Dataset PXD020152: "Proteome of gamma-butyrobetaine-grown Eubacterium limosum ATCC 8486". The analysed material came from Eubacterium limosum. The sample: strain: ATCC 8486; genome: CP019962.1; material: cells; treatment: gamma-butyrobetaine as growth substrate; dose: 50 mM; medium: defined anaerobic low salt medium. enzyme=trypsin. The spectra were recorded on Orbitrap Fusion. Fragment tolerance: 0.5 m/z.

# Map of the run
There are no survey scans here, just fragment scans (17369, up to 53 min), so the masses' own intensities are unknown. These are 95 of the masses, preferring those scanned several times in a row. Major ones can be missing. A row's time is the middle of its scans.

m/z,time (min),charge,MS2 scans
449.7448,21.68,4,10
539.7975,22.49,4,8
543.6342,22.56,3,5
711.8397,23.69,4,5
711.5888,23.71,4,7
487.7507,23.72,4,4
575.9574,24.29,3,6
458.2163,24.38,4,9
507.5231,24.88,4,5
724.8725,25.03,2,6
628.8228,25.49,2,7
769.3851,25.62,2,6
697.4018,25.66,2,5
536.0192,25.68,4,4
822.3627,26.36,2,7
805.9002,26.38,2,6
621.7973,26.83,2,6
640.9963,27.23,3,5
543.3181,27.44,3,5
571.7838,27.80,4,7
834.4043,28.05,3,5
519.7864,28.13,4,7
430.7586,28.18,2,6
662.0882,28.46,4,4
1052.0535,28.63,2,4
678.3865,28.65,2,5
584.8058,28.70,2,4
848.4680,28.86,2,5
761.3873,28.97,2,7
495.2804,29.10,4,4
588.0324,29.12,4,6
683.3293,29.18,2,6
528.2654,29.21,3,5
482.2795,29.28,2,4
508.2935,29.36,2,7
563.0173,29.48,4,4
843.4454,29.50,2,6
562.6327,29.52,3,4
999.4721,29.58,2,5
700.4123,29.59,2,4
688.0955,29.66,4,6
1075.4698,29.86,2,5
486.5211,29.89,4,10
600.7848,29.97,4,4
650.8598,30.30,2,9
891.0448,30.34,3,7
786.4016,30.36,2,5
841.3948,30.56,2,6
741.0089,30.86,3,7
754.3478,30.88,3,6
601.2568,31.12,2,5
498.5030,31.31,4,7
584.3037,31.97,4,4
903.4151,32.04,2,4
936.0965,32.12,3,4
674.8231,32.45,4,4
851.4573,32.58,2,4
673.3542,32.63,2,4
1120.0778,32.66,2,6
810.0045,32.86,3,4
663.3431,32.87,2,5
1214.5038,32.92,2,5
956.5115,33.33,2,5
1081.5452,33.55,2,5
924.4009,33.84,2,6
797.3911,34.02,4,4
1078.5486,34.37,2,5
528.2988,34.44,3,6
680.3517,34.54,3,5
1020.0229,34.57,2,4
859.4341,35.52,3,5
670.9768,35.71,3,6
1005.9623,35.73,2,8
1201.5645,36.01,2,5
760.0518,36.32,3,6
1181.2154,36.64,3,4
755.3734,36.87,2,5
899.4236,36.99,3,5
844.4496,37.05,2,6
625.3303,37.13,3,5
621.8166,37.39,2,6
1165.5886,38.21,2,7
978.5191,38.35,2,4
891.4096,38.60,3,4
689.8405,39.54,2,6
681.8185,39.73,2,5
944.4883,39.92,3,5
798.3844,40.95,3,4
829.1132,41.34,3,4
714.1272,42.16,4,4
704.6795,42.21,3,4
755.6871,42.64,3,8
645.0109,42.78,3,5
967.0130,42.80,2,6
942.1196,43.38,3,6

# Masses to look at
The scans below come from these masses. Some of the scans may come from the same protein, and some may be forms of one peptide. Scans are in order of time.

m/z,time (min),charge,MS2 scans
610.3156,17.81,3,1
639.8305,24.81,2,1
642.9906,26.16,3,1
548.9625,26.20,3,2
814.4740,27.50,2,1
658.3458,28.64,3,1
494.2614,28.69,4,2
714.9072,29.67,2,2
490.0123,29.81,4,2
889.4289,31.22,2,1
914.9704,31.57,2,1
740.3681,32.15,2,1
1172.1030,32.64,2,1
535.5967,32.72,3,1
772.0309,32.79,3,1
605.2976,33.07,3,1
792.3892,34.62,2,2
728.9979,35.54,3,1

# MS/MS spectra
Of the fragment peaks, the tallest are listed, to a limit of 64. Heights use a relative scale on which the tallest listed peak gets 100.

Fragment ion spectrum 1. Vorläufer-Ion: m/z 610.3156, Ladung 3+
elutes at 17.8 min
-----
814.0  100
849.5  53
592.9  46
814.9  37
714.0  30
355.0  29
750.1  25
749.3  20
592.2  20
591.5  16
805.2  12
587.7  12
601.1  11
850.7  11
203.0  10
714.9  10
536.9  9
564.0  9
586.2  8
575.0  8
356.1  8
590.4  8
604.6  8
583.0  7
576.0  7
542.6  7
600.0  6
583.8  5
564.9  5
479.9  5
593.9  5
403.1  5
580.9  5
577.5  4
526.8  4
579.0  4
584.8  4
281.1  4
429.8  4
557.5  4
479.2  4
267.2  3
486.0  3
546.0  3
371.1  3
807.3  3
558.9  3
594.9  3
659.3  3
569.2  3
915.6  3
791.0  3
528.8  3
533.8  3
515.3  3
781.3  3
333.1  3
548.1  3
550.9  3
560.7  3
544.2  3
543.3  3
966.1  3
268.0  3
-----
Sequence: MAEAGADILVAHMGLTTK, high
Marked peaks: y16(2+) at 814.0; y17(2+) at 849.5; y14(2+) at 714.0; y15(2+) at 749.3; y11(2+) at 592.2; y16-H2O(2+) at 805.2; b2 at 203.0; b12(2+) at 590.4; b4 at 403.1; y9(2+) at 479.2

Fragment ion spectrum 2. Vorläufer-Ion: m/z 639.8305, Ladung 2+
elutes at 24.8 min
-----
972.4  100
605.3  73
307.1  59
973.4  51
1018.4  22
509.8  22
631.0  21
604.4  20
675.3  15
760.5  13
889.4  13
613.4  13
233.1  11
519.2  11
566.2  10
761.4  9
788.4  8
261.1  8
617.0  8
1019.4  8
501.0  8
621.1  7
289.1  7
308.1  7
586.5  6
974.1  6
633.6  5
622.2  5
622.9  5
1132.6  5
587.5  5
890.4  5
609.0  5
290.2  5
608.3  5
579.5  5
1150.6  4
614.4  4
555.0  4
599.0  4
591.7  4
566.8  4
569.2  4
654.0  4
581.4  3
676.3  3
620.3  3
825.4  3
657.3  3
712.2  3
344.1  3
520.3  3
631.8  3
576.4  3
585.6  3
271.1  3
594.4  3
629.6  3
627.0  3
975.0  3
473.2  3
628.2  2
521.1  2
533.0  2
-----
Sequence: FLETIRPDC(cam)K, high
Marked peaks: b8 at 972.4; y2 at 307.1; b8 isotope at 973.4; y8 at 1018.4; y8(2+) at 509.8; parent-H2O(2+) at 631.0; b5 at 604.4; y5 at 675.3; b6 at 760.5; y7 at 889.4; a2 at 233.1; y4 at 519.2; y9(2+) at 566.2; y6 at 788.4; b2 at 261.1; y8 isotope at 1019.4; y2-H2O at 289.1; b9 at 1132.6; y7 isotope at 890.4; y5 isotope at 676.3; y5-H2O at 657.3; y4 isotope at 520.3; b4-H2O at 473.2

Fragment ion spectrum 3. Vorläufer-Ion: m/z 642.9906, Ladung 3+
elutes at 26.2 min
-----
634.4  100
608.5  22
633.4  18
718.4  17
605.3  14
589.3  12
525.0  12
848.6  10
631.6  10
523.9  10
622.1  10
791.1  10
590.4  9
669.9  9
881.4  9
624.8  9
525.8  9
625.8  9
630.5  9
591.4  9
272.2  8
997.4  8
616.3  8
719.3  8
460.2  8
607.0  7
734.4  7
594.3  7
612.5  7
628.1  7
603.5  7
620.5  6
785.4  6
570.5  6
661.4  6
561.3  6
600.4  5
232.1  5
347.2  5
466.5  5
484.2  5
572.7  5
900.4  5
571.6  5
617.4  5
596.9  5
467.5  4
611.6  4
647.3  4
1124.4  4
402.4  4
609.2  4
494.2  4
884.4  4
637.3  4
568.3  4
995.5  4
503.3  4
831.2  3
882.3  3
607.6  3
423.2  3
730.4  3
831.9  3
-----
Sequence: HKPVIEVENYEEIDGR, high
Marked peaks: y6 at 718.4; b10(2+) at 605.3; y5 at 589.3; b14(2+) at 848.6; b9(2+) at 523.9; b13(2+) at 791.1; b11(2+) at 669.9; y7 at 881.4; y6 isotope at 719.3; y4 at 460.2; b12(2+) at 734.4; y10(2+) at 612.5; y2 at 232.1; y3 at 347.2; y9 at 1124.4; y8 at 995.5; y7 isotope at 882.3

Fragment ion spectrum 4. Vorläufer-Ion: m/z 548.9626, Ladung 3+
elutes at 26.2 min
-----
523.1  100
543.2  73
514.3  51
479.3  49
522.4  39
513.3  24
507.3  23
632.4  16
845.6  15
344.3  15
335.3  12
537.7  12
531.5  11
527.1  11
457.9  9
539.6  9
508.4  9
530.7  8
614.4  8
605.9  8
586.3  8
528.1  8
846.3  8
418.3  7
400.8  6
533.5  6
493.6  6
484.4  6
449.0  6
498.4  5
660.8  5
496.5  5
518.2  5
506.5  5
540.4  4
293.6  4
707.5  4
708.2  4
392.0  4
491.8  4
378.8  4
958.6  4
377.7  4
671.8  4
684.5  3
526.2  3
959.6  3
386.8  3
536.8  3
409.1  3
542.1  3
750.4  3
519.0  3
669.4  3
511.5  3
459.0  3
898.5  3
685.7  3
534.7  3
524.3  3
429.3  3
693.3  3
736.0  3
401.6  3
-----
Sequence: RYEHTLNVVDSALK, high
Marked peaks: parent-H2O(3+) at 543.2; b8(2+) at 507.3; y6 at 632.4; y8 at 845.6; b5(2+) at 344.3; b7(2+) at 457.9; y10(2+) at 530.7; b10(2+) or y6-H2O at 614.4; b4 at 586.3; y4 at 418.3; y9 at 958.6; b5-H2O at 669.4

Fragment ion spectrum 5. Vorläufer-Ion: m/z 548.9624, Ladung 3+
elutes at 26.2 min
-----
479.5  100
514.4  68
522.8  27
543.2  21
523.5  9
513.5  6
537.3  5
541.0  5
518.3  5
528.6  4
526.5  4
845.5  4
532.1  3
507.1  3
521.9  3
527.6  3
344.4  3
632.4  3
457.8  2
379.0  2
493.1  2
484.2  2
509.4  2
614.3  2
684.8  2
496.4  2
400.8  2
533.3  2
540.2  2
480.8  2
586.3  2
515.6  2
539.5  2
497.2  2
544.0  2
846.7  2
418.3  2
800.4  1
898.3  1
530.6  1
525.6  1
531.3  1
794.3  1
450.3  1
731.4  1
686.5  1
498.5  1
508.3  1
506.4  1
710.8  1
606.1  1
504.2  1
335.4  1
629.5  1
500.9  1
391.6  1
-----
Same precursor as scan 4 and at about the same time. Recurring here: scan 4's b5(2+), b7(2+), y6 and y8.
Sequence: RYEHTLNVVDSALK, high
Marked peaks: y9(2+) at 479.5; parent-H2O(3+) at 543.2; y8 at 845.5; b5(2+) at 344.4; y6 at 632.4; b7(2+) at 457.8

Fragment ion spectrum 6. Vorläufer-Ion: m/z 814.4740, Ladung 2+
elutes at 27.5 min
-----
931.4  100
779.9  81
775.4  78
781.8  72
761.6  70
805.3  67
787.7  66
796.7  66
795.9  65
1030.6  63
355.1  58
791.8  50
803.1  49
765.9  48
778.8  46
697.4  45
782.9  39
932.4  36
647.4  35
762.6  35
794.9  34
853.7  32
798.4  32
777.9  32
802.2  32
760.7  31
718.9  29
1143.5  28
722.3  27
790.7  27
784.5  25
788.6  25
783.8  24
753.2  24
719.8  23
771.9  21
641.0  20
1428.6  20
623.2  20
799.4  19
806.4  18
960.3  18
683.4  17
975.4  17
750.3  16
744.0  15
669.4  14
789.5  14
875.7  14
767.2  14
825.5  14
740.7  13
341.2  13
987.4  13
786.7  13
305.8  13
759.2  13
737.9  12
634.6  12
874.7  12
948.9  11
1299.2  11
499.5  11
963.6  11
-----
Sequence: AKGDILVGVGAGTGITAK, high
Marked peaks: y11 at 931.4; y9 at 775.4; parent-H2O(2+) at 805.3; y12 at 1030.6; b4-NH3 at 355.1; b7 at 697.4; y11 isotope at 932.4; y7 at 647.4; a7 at 669.4; b11-H2O at 963.6

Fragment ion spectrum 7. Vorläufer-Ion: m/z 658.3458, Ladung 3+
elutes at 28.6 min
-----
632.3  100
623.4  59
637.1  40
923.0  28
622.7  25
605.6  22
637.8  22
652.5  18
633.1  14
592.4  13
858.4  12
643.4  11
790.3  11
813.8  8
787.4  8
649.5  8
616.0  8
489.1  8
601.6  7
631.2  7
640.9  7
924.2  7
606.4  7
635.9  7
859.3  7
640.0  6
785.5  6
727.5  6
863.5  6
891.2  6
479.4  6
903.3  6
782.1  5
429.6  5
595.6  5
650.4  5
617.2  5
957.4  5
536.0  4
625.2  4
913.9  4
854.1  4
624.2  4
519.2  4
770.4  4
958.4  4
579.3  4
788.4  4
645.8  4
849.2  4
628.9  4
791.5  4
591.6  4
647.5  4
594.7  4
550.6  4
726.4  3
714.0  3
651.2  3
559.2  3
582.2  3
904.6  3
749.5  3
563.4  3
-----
Sequence: KM(ox)AEAGADILVAHMGLTTK, high
Marked peaks: y6-H2O at 632.3; y18(2+) at 923.0; parent-H2O(3+) at 652.5; y6-H2O isotope at 633.1; y11(2+) at 592.4; y8 at 858.4; b8 at 790.3; y16(2+) at 813.8; y7 at 787.4; y18(3+) at 616.0; y8 isotope at 859.3; b9 at 903.3; y7 isotope at 788.4; b8 isotope at 791.5

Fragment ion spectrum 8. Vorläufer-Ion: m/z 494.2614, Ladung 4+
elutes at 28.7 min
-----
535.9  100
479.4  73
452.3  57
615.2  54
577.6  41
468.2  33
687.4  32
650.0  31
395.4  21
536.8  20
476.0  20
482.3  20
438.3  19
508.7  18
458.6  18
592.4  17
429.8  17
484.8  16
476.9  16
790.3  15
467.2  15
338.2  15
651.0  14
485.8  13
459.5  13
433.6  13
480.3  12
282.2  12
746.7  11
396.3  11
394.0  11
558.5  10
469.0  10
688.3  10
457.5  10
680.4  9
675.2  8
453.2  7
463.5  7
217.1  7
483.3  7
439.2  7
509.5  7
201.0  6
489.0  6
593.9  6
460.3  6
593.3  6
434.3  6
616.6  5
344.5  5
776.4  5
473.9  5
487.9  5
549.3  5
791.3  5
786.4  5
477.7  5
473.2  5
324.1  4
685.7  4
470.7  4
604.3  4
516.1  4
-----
Sequence: KM(ox)AEAGADILVAHMGLTTK as its M+1 isotope, high
Marked peaks: y10(2+) at 535.9; y9(2+) at 479.4; b9(2+) at 452.3; y12(2+) or y6 at 650.0; y11(3+) or b8(2+) at 395.4; b4 at 476.0; b10(2+) at 508.7; y11(2+) at 592.4; y8(2+) at 429.8; b8 at 790.3; b7(2+) at 338.2; y12(3+) at 433.6; b11(2+) at 558.5; b7 at 675.2; b12(2+) at 593.9; b8 isotope at 791.3; b6 at 604.3

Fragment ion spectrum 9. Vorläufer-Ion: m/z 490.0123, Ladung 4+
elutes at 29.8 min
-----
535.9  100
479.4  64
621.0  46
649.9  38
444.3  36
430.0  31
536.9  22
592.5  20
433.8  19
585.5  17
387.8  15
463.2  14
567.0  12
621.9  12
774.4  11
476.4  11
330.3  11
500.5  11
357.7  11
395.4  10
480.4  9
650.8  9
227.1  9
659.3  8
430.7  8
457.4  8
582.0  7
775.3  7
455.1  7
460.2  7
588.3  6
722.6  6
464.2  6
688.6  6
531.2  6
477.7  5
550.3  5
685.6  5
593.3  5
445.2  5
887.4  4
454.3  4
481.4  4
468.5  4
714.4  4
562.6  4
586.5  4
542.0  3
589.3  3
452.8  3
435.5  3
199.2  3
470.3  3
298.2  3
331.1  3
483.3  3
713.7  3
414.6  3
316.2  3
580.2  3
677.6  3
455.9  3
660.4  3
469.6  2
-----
Compared with scan 7, this peptide measures about 16.00 Da lighter. The peaks in common include that scan's y11(2+). Shifted by that mass: that scan's b8 to 774.4, b9 to 887.4.
Sequence: KMAEAGADILVAHMGLTTK, high
Marked peaks: y10(2+) at 535.9; y9(2+) at 479.4; y12(2+) at 649.9; b9(2+) at 444.3; y8(2+) at 430.0; y11(2+) at 592.5; y12(3+) at 433.8; b8(2+) at 387.8; y17(3+) at 567.0; b8 at 774.4; y14(3+) at 476.4; b7(2+) at 330.3; y10(3+) at 357.7; y11(3+) at 395.4; b7 at 659.3; b8 isotope at 775.3; b4 at 460.2; b6 at 588.3; b5 at 531.2; b11(2+) at 550.3; y13(2+) at 685.6; b9 at 887.4; b7 isotope at 660.4

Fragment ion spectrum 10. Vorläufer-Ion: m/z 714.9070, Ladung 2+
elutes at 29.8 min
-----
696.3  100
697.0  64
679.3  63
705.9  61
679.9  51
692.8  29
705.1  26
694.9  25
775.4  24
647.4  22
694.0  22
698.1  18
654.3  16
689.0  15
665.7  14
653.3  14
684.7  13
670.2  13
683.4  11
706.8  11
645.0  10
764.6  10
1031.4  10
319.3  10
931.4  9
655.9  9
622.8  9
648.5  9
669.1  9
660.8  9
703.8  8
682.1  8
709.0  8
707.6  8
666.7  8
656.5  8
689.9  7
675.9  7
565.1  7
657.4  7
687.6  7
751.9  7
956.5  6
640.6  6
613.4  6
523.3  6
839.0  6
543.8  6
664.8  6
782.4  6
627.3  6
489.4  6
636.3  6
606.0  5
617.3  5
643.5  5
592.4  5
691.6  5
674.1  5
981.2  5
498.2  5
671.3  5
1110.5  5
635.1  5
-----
Relative to scan 6, this peptide measures about 199.13 Da lighter. Shared peaks include that scan's y7, y9 and y11. Moved by the same mass: scan 6's b7 to 498.2 (b5 here).
Sequence: GDILVGVGAGTGITAK, fairly high
Marked peaks: parent-H2O(2+) at 705.9; y9 at 775.4; y7 at 647.4; b7 at 654.3; a8 at 683.4; y3 at 319.3; y11 at 931.4; y7 isotope at 648.5; b9 at 782.4; y5 at 489.4; b7-H2O at 636.3; b5 at 498.2; b13 at 1110.5

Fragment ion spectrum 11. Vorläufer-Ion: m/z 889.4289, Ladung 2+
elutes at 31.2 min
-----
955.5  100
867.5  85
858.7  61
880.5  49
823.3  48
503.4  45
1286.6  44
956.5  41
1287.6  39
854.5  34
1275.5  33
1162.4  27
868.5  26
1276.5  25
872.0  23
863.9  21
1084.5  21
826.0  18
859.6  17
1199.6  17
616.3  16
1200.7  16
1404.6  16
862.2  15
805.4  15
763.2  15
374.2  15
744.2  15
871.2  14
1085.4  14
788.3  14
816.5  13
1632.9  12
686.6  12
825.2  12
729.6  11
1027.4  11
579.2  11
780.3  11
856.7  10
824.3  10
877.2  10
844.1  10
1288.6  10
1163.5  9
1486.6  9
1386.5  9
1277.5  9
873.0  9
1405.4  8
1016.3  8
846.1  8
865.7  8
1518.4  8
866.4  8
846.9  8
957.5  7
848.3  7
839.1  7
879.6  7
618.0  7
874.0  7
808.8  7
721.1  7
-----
Sequence: GAYAESDEPELLENIK, high
Marked peaks: y8 at 955.5; parent-H2O(2+) at 880.5; b8 at 823.3; y4 at 503.4; y11 at 1286.6; y8 isotope at 956.5; y11 isotope at 1287.6; b12 at 1275.5; b11 at 1162.4; b12 isotope at 1276.5; y9 at 1084.5; y10 at 1199.6; y5 at 616.3; b13 at 1404.6; y3 at 374.2; y9 isotope at 1085.4; b6 at 579.2; b8 isotope at 824.3; b11 isotope at 1163.5; y13 at 1486.6; b13-H2O at 1386.5; b13 isotope at 1405.4; b14 at 1518.4

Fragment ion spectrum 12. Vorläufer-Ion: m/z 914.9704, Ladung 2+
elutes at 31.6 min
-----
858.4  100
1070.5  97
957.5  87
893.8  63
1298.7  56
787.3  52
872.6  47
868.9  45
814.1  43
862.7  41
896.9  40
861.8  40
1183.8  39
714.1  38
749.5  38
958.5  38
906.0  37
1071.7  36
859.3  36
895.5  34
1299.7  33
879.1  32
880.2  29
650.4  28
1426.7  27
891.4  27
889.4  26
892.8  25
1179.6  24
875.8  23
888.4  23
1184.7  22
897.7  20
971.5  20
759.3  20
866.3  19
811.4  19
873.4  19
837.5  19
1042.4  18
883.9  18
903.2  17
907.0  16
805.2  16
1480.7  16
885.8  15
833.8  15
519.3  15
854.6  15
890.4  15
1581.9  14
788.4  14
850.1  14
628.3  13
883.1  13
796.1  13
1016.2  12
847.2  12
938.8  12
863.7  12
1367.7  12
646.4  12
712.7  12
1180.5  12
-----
Same neutral mass as scan 1, in a different charge state, but 14 min later. The peaks in common include scan 1's y14(2+), y15(2+) and y16(2+).
Sequence: MAEAGADILVAHMGLTTK, high
Marked peaks: y8 at 858.4; y10 at 1070.5; y9 at 957.5; y12 at 1298.7; y7 at 787.3; b9 at 872.6; y16(2+) at 814.1; y11 at 1183.8; y14(2+) at 714.1; y15(2+) at 749.5; y9 isotope at 958.5; parent-H2O(2+) at 906.0; y10 isotope at 1071.7; y8 isotope at 859.3; y12 isotope at 1299.7; y6 at 650.4; y14 at 1426.7; b12 at 1179.6; y11 isotope at 1184.7; b10 at 971.5; b8 at 759.3; b9 isotope at 873.4; b11 at 1042.4; b15 at 1480.7; y5 at 519.3; b16 at 1581.9; y7 isotope at 788.4; b7-H2O at 628.3; b14 at 1367.7; b7 at 646.4; b12 isotope at 1180.5

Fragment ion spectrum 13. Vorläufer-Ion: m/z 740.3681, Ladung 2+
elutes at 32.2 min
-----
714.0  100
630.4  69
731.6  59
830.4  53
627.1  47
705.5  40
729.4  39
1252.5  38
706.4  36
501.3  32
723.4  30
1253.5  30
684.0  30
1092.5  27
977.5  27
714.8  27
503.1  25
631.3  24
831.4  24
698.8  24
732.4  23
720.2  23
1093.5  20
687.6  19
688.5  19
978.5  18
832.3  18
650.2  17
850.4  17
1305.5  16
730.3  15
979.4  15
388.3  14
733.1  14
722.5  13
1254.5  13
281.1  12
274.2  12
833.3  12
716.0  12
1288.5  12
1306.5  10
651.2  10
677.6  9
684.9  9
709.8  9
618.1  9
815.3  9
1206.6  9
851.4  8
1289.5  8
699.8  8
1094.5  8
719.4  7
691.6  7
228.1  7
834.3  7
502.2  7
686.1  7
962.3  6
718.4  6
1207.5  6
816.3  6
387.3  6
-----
Sequence: INC(cam)DFTVENLVR, high
Marked peaks: y5 at 630.4; parent-H2O(2+) at 731.6; y7 at 830.4; y10(2+) at 627.1; y6 at 729.4; y10 at 1252.5; y4 at 501.3; y10 isotope at 1253.5; y11(2+) at 684.0; y9 at 1092.5; y8 at 977.5; b4 at 503.1; y5 isotope at 631.3; y7 isotope at 831.4; y8 isotope at 978.5; b5 at 650.2; b7 at 850.4; b11 at 1305.5; y6 isotope at 730.3; b8 at 979.4; b3 at 388.3; y2 at 274.2; b11-NH3 at 1288.5; b11 isotope at 1306.5; b10 at 1206.6; b7 isotope at 851.4; b11-NH3 isotope at 1289.5; b2 at 228.1; y4 isotope at 502.2; b8-NH3 at 962.3; b10 isotope at 1207.5; y3 at 387.3

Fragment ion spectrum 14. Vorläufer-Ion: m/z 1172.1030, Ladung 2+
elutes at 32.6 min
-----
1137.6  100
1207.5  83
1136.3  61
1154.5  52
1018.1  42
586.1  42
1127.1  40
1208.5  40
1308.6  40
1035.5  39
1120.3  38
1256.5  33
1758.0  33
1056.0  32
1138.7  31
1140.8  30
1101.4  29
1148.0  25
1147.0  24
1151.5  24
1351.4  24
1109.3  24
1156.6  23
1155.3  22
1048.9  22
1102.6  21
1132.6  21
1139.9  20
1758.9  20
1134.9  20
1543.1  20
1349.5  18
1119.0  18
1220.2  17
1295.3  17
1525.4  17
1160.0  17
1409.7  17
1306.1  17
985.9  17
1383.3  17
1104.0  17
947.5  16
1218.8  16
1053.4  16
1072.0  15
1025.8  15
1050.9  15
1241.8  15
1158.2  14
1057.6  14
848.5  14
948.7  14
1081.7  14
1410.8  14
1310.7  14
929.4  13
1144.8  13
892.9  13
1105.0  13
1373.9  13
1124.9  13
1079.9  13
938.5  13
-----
Sequence: KAHELELLTTPYVFDPDQAR, fairly high
Marked peaks: y10 at 1207.5; b10 at 1136.3; y5 at 586.1; y10 isotope at 1208.5; y11 at 1308.6; b9 at 1035.5; b15 at 1758.0; b15 isotope at 1758.9; y12 at 1409.7; y8 at 947.5; y7 at 848.5; y12 isotope at 1410.8; y8-H2O at 929.4

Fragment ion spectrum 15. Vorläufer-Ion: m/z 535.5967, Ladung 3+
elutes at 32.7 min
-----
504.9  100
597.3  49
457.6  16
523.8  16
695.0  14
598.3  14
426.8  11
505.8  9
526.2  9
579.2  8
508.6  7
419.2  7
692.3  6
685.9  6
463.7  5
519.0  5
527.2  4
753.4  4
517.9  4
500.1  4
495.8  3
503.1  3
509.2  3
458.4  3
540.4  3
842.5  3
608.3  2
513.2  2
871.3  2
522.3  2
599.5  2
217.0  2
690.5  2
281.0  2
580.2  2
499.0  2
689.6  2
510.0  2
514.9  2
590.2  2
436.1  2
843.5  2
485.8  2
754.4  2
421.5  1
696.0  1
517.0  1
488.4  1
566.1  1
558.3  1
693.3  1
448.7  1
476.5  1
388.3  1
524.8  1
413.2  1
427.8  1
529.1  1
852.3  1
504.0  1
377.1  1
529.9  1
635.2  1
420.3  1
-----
Sequence: DTPVLAGVC(cam)GTDPFR, high
Marked peaks: y9(2+) at 504.9; b6 at 597.3; b9(2+) at 457.6; y13(2+) at 695.0; b6 isotope at 598.3; y7(2+) at 426.8; b5 at 526.2; b6-H2O at 579.2; y3 at 419.2; y6 at 692.3; b8 at 753.4; y10(2+) at 540.4; b2 at 217.0; b6-H2O isotope at 580.2; b8 isotope at 754.4; y6 isotope at 693.3; y3 isotope at 420.3

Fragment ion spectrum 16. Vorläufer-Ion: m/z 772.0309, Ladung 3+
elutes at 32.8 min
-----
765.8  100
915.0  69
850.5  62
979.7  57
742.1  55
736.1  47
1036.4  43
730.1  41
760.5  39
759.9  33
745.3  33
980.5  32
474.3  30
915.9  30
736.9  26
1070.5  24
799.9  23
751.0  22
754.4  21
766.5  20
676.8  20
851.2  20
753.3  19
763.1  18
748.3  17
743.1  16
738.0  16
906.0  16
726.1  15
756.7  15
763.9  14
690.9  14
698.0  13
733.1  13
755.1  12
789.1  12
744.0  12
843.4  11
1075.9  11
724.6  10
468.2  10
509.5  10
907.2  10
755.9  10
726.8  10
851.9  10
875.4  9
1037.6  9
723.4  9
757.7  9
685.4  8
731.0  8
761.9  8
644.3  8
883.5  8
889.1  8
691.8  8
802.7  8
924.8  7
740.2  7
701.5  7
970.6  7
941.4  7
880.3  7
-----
Sequence: QNLEETDMGYDLEVEMIRK as its M+1 isotope, fairly high
Marked peaks: parent-H2O(3+) at 765.8; y15(2+) at 915.0; y14(2+) at 850.5; y16(2+) at 979.7; y17(2+) at 1036.4; y13(2+) at 799.9; y11(2+) at 676.8; b4-NH3 at 468.2; y8(2+) or b9(2+) at 509.5; y16-H2O(2+) at 970.6

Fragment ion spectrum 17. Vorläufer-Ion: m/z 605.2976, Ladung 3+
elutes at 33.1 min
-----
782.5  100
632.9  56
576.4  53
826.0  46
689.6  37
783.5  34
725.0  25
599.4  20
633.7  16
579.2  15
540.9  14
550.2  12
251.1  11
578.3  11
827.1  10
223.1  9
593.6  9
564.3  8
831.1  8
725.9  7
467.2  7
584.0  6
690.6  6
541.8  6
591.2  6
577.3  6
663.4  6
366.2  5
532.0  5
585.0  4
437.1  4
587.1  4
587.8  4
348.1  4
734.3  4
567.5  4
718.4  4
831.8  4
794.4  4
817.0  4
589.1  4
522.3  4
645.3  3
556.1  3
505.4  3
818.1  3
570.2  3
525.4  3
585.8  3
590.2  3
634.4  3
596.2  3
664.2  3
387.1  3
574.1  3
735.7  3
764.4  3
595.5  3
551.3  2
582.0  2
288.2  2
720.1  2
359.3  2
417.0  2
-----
Sequence: YSDALIAFTDYHELR, high
Marked peaks: y13(2+) at 782.5; y10(2+) at 632.9; y9(2+) at 576.4; y14(2+) at 826.0; y11(2+) at 689.6; y12(2+) at 725.0; parent-H2O(3+) at 599.4; y8(2+) at 540.9; b5 at 550.2; b2 at 251.1; a2 at 223.1; b6 at 663.4; b3 at 366.2; b4 at 437.1; b3-H2O at 348.1; b7 at 734.3; b6 isotope at 664.2; b5 isotope at 551.3; y2 at 288.2

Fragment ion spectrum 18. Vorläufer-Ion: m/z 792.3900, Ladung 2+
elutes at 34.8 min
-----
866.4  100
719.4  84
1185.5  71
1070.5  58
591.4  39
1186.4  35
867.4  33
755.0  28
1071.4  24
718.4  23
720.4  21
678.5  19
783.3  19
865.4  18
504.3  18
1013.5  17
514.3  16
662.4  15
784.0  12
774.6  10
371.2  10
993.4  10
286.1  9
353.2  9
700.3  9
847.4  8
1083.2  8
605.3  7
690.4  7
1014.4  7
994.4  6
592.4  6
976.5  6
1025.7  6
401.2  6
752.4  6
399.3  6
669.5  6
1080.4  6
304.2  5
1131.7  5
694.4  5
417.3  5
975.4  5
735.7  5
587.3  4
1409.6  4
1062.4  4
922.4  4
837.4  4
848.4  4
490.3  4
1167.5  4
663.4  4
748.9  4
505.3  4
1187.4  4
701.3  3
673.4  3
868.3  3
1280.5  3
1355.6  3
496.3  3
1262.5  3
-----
Sequence: IDGIDGFFGASSIER, high
Marked peaks: y8 at 866.4; y7 at 719.4; y11 at 1185.5; y10 at 1070.5; y5 at 591.4; y11 isotope at 1186.4; y8 isotope at 867.4; y10 isotope at 1071.4; b7 at 718.4; y7 isotope at 720.4; y13(2+) at 678.5; parent-H2O(2+) at 783.3; b8 at 865.4; y4 at 504.3; y9 at 1013.5; b5 at 514.3; y6 at 662.4; a4 at 371.2; b10 at 993.4; b3 at 286.1; b7-H2O at 700.3; b8-H2O at 847.4; a7 at 690.4; y9 isotope at 1014.4; b10 isotope at 994.4; y5 isotope at 592.4; b10-NH3 at 976.5; b11 at 1080.4; y2 at 304.2; y3 at 417.3; b10-H2O at 975.4; b14 at 1409.6; b9 at 922.4; a8 at 837.4; b8-H2O isotope at 848.4; y6 isotope at 663.4; y4 isotope at 505.3; y13 at 1355.6; b5-H2O at 496.3

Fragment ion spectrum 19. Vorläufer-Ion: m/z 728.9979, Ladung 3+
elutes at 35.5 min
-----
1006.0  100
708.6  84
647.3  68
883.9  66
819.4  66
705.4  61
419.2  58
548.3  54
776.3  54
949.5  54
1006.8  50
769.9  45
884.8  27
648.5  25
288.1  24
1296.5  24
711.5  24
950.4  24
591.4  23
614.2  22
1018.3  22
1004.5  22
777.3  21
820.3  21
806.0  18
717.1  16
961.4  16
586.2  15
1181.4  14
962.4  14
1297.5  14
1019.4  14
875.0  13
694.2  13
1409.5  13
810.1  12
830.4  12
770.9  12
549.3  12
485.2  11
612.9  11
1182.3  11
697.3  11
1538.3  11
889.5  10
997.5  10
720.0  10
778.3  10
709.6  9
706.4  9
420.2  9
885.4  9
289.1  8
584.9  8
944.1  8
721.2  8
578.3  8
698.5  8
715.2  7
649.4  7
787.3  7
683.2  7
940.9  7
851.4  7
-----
Sequence: QNLEETDMGYDLEVEMIR, high
Marked peaks: b17(2+) at 1006.0; y5 at 647.3; b15(2+) at 883.9; b14(2+) at 819.4; b12(2+) at 705.4; y3 at 419.2; y4 at 548.3; y6 at 776.3; b16(2+) at 949.5; b13(2+) at 769.9; y5 isotope at 648.5; y2 at 288.1; b11 at 1296.5; b10(2+) at 591.4; b5 at 614.2; b9 at 1018.3; y8 at 1004.5; y6 isotope at 777.3; b8 at 961.4; b10 at 1181.4; b11 isotope at 1297.5; b9 isotope at 1019.4; b15-H2O(2+) at 875.0; b12 at 1409.5; b7 at 830.4; y4 isotope at 549.3; b4 at 485.2; y10(2+) at 612.9; b10 isotope at 1182.3; b6-H2O at 697.3; y7 at 889.5; y3 isotope at 420.2; b6 at 715.2

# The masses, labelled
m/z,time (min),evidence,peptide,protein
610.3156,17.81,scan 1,MAEAGADILVAHMGLTTK,Phosphoenolpyruvate hydrolase family protein (A0AAC9QSX3)
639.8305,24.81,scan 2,FLETIRPDC(cam)K,5-formyltetrahydrofolate cyclo-ligase (A0AAC9QR72)
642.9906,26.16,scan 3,HKPVIEVENYEEIDGR,DUF6530 family protein (A0AAC9QRP4)
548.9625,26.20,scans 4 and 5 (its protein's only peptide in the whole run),RYEHTLNVVDSALK,yqeK (rests on one peptide)
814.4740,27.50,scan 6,AKGDILVGVGAGTGITAK,Phosphoenolpyruvate hydrolase family protein (A0AAC9QSX3)
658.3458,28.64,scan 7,KM(ox)AEAGADILVAHMGLTTK,Phosphoenolpyruvate hydrolase family protein (A0AAC9QSX3)
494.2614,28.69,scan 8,KM(ox)AEAGADILVAHMGLTTK as its M+1 isotope,Phosphoenolpyruvate hydrolase family protein (A0AAC9QSX3)
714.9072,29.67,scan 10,GDILVGVGAGTGITAK,Phosphoenolpyruvate hydrolase family protein (A0AAC9QSX3)
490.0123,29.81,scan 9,KMAEAGADILVAHMGLTTK,Phosphoenolpyruvate hydrolase family protein (A0AAC9QSX3)
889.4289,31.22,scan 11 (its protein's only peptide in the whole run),GAYAESDEPELLENIK,HAD family hydrolase (A0AAC9QU02) (rests on one peptide)
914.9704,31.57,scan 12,MAEAGADILVAHMGLTTK,Phosphoenolpyruvate hydrolase family protein (A0AAC9QSX3)
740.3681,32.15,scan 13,INC(cam)DFTVENLVR,V-ATPase E-subunit VatE (A0AAC9QX75)
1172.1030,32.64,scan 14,KAHELELLTTPYVFDPDQAR,Phosphoenolpyruvate hydrolase family protein (A0AAC9QSX3)
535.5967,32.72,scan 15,DTPVLAGVC(cam)GTDPFR,Phosphoenolpyruvate hydrolase family protein (A0AAC9QSX3)
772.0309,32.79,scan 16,QNLEETDMGYDLEVEMIRK as its M+1 isotope,Phosphoenolpyruvate hydrolase family protein (A0AAC9QSX3)
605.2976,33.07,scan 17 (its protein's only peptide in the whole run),YSDALIAFTDYHELR,Glycosyltransferase 2-like domain-containing protein (A0AAC9QTD2) (rests on one peptide)
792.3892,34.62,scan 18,IDGIDGFFGASSIER,Phosphoenolpyruvate hydrolase family protein (A0AAC9QSX3)
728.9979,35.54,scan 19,QNLEETDMGYDLEVEMIR,Phosphoenolpyruvate hydrolase family protein (A0AAC9QSX3)

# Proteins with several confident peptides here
- Scans 1, 6, 7, 8, 9, 10, 12, 14, 15, 16, 18 and 19: 9 peptides of Phosphoenolpyruvate hydrolase family protein (B2M23_05605, A0AAC9QSX3). These scans cover residues 18-35, 87-101, 133-189 and 243-257 of its 276 residues.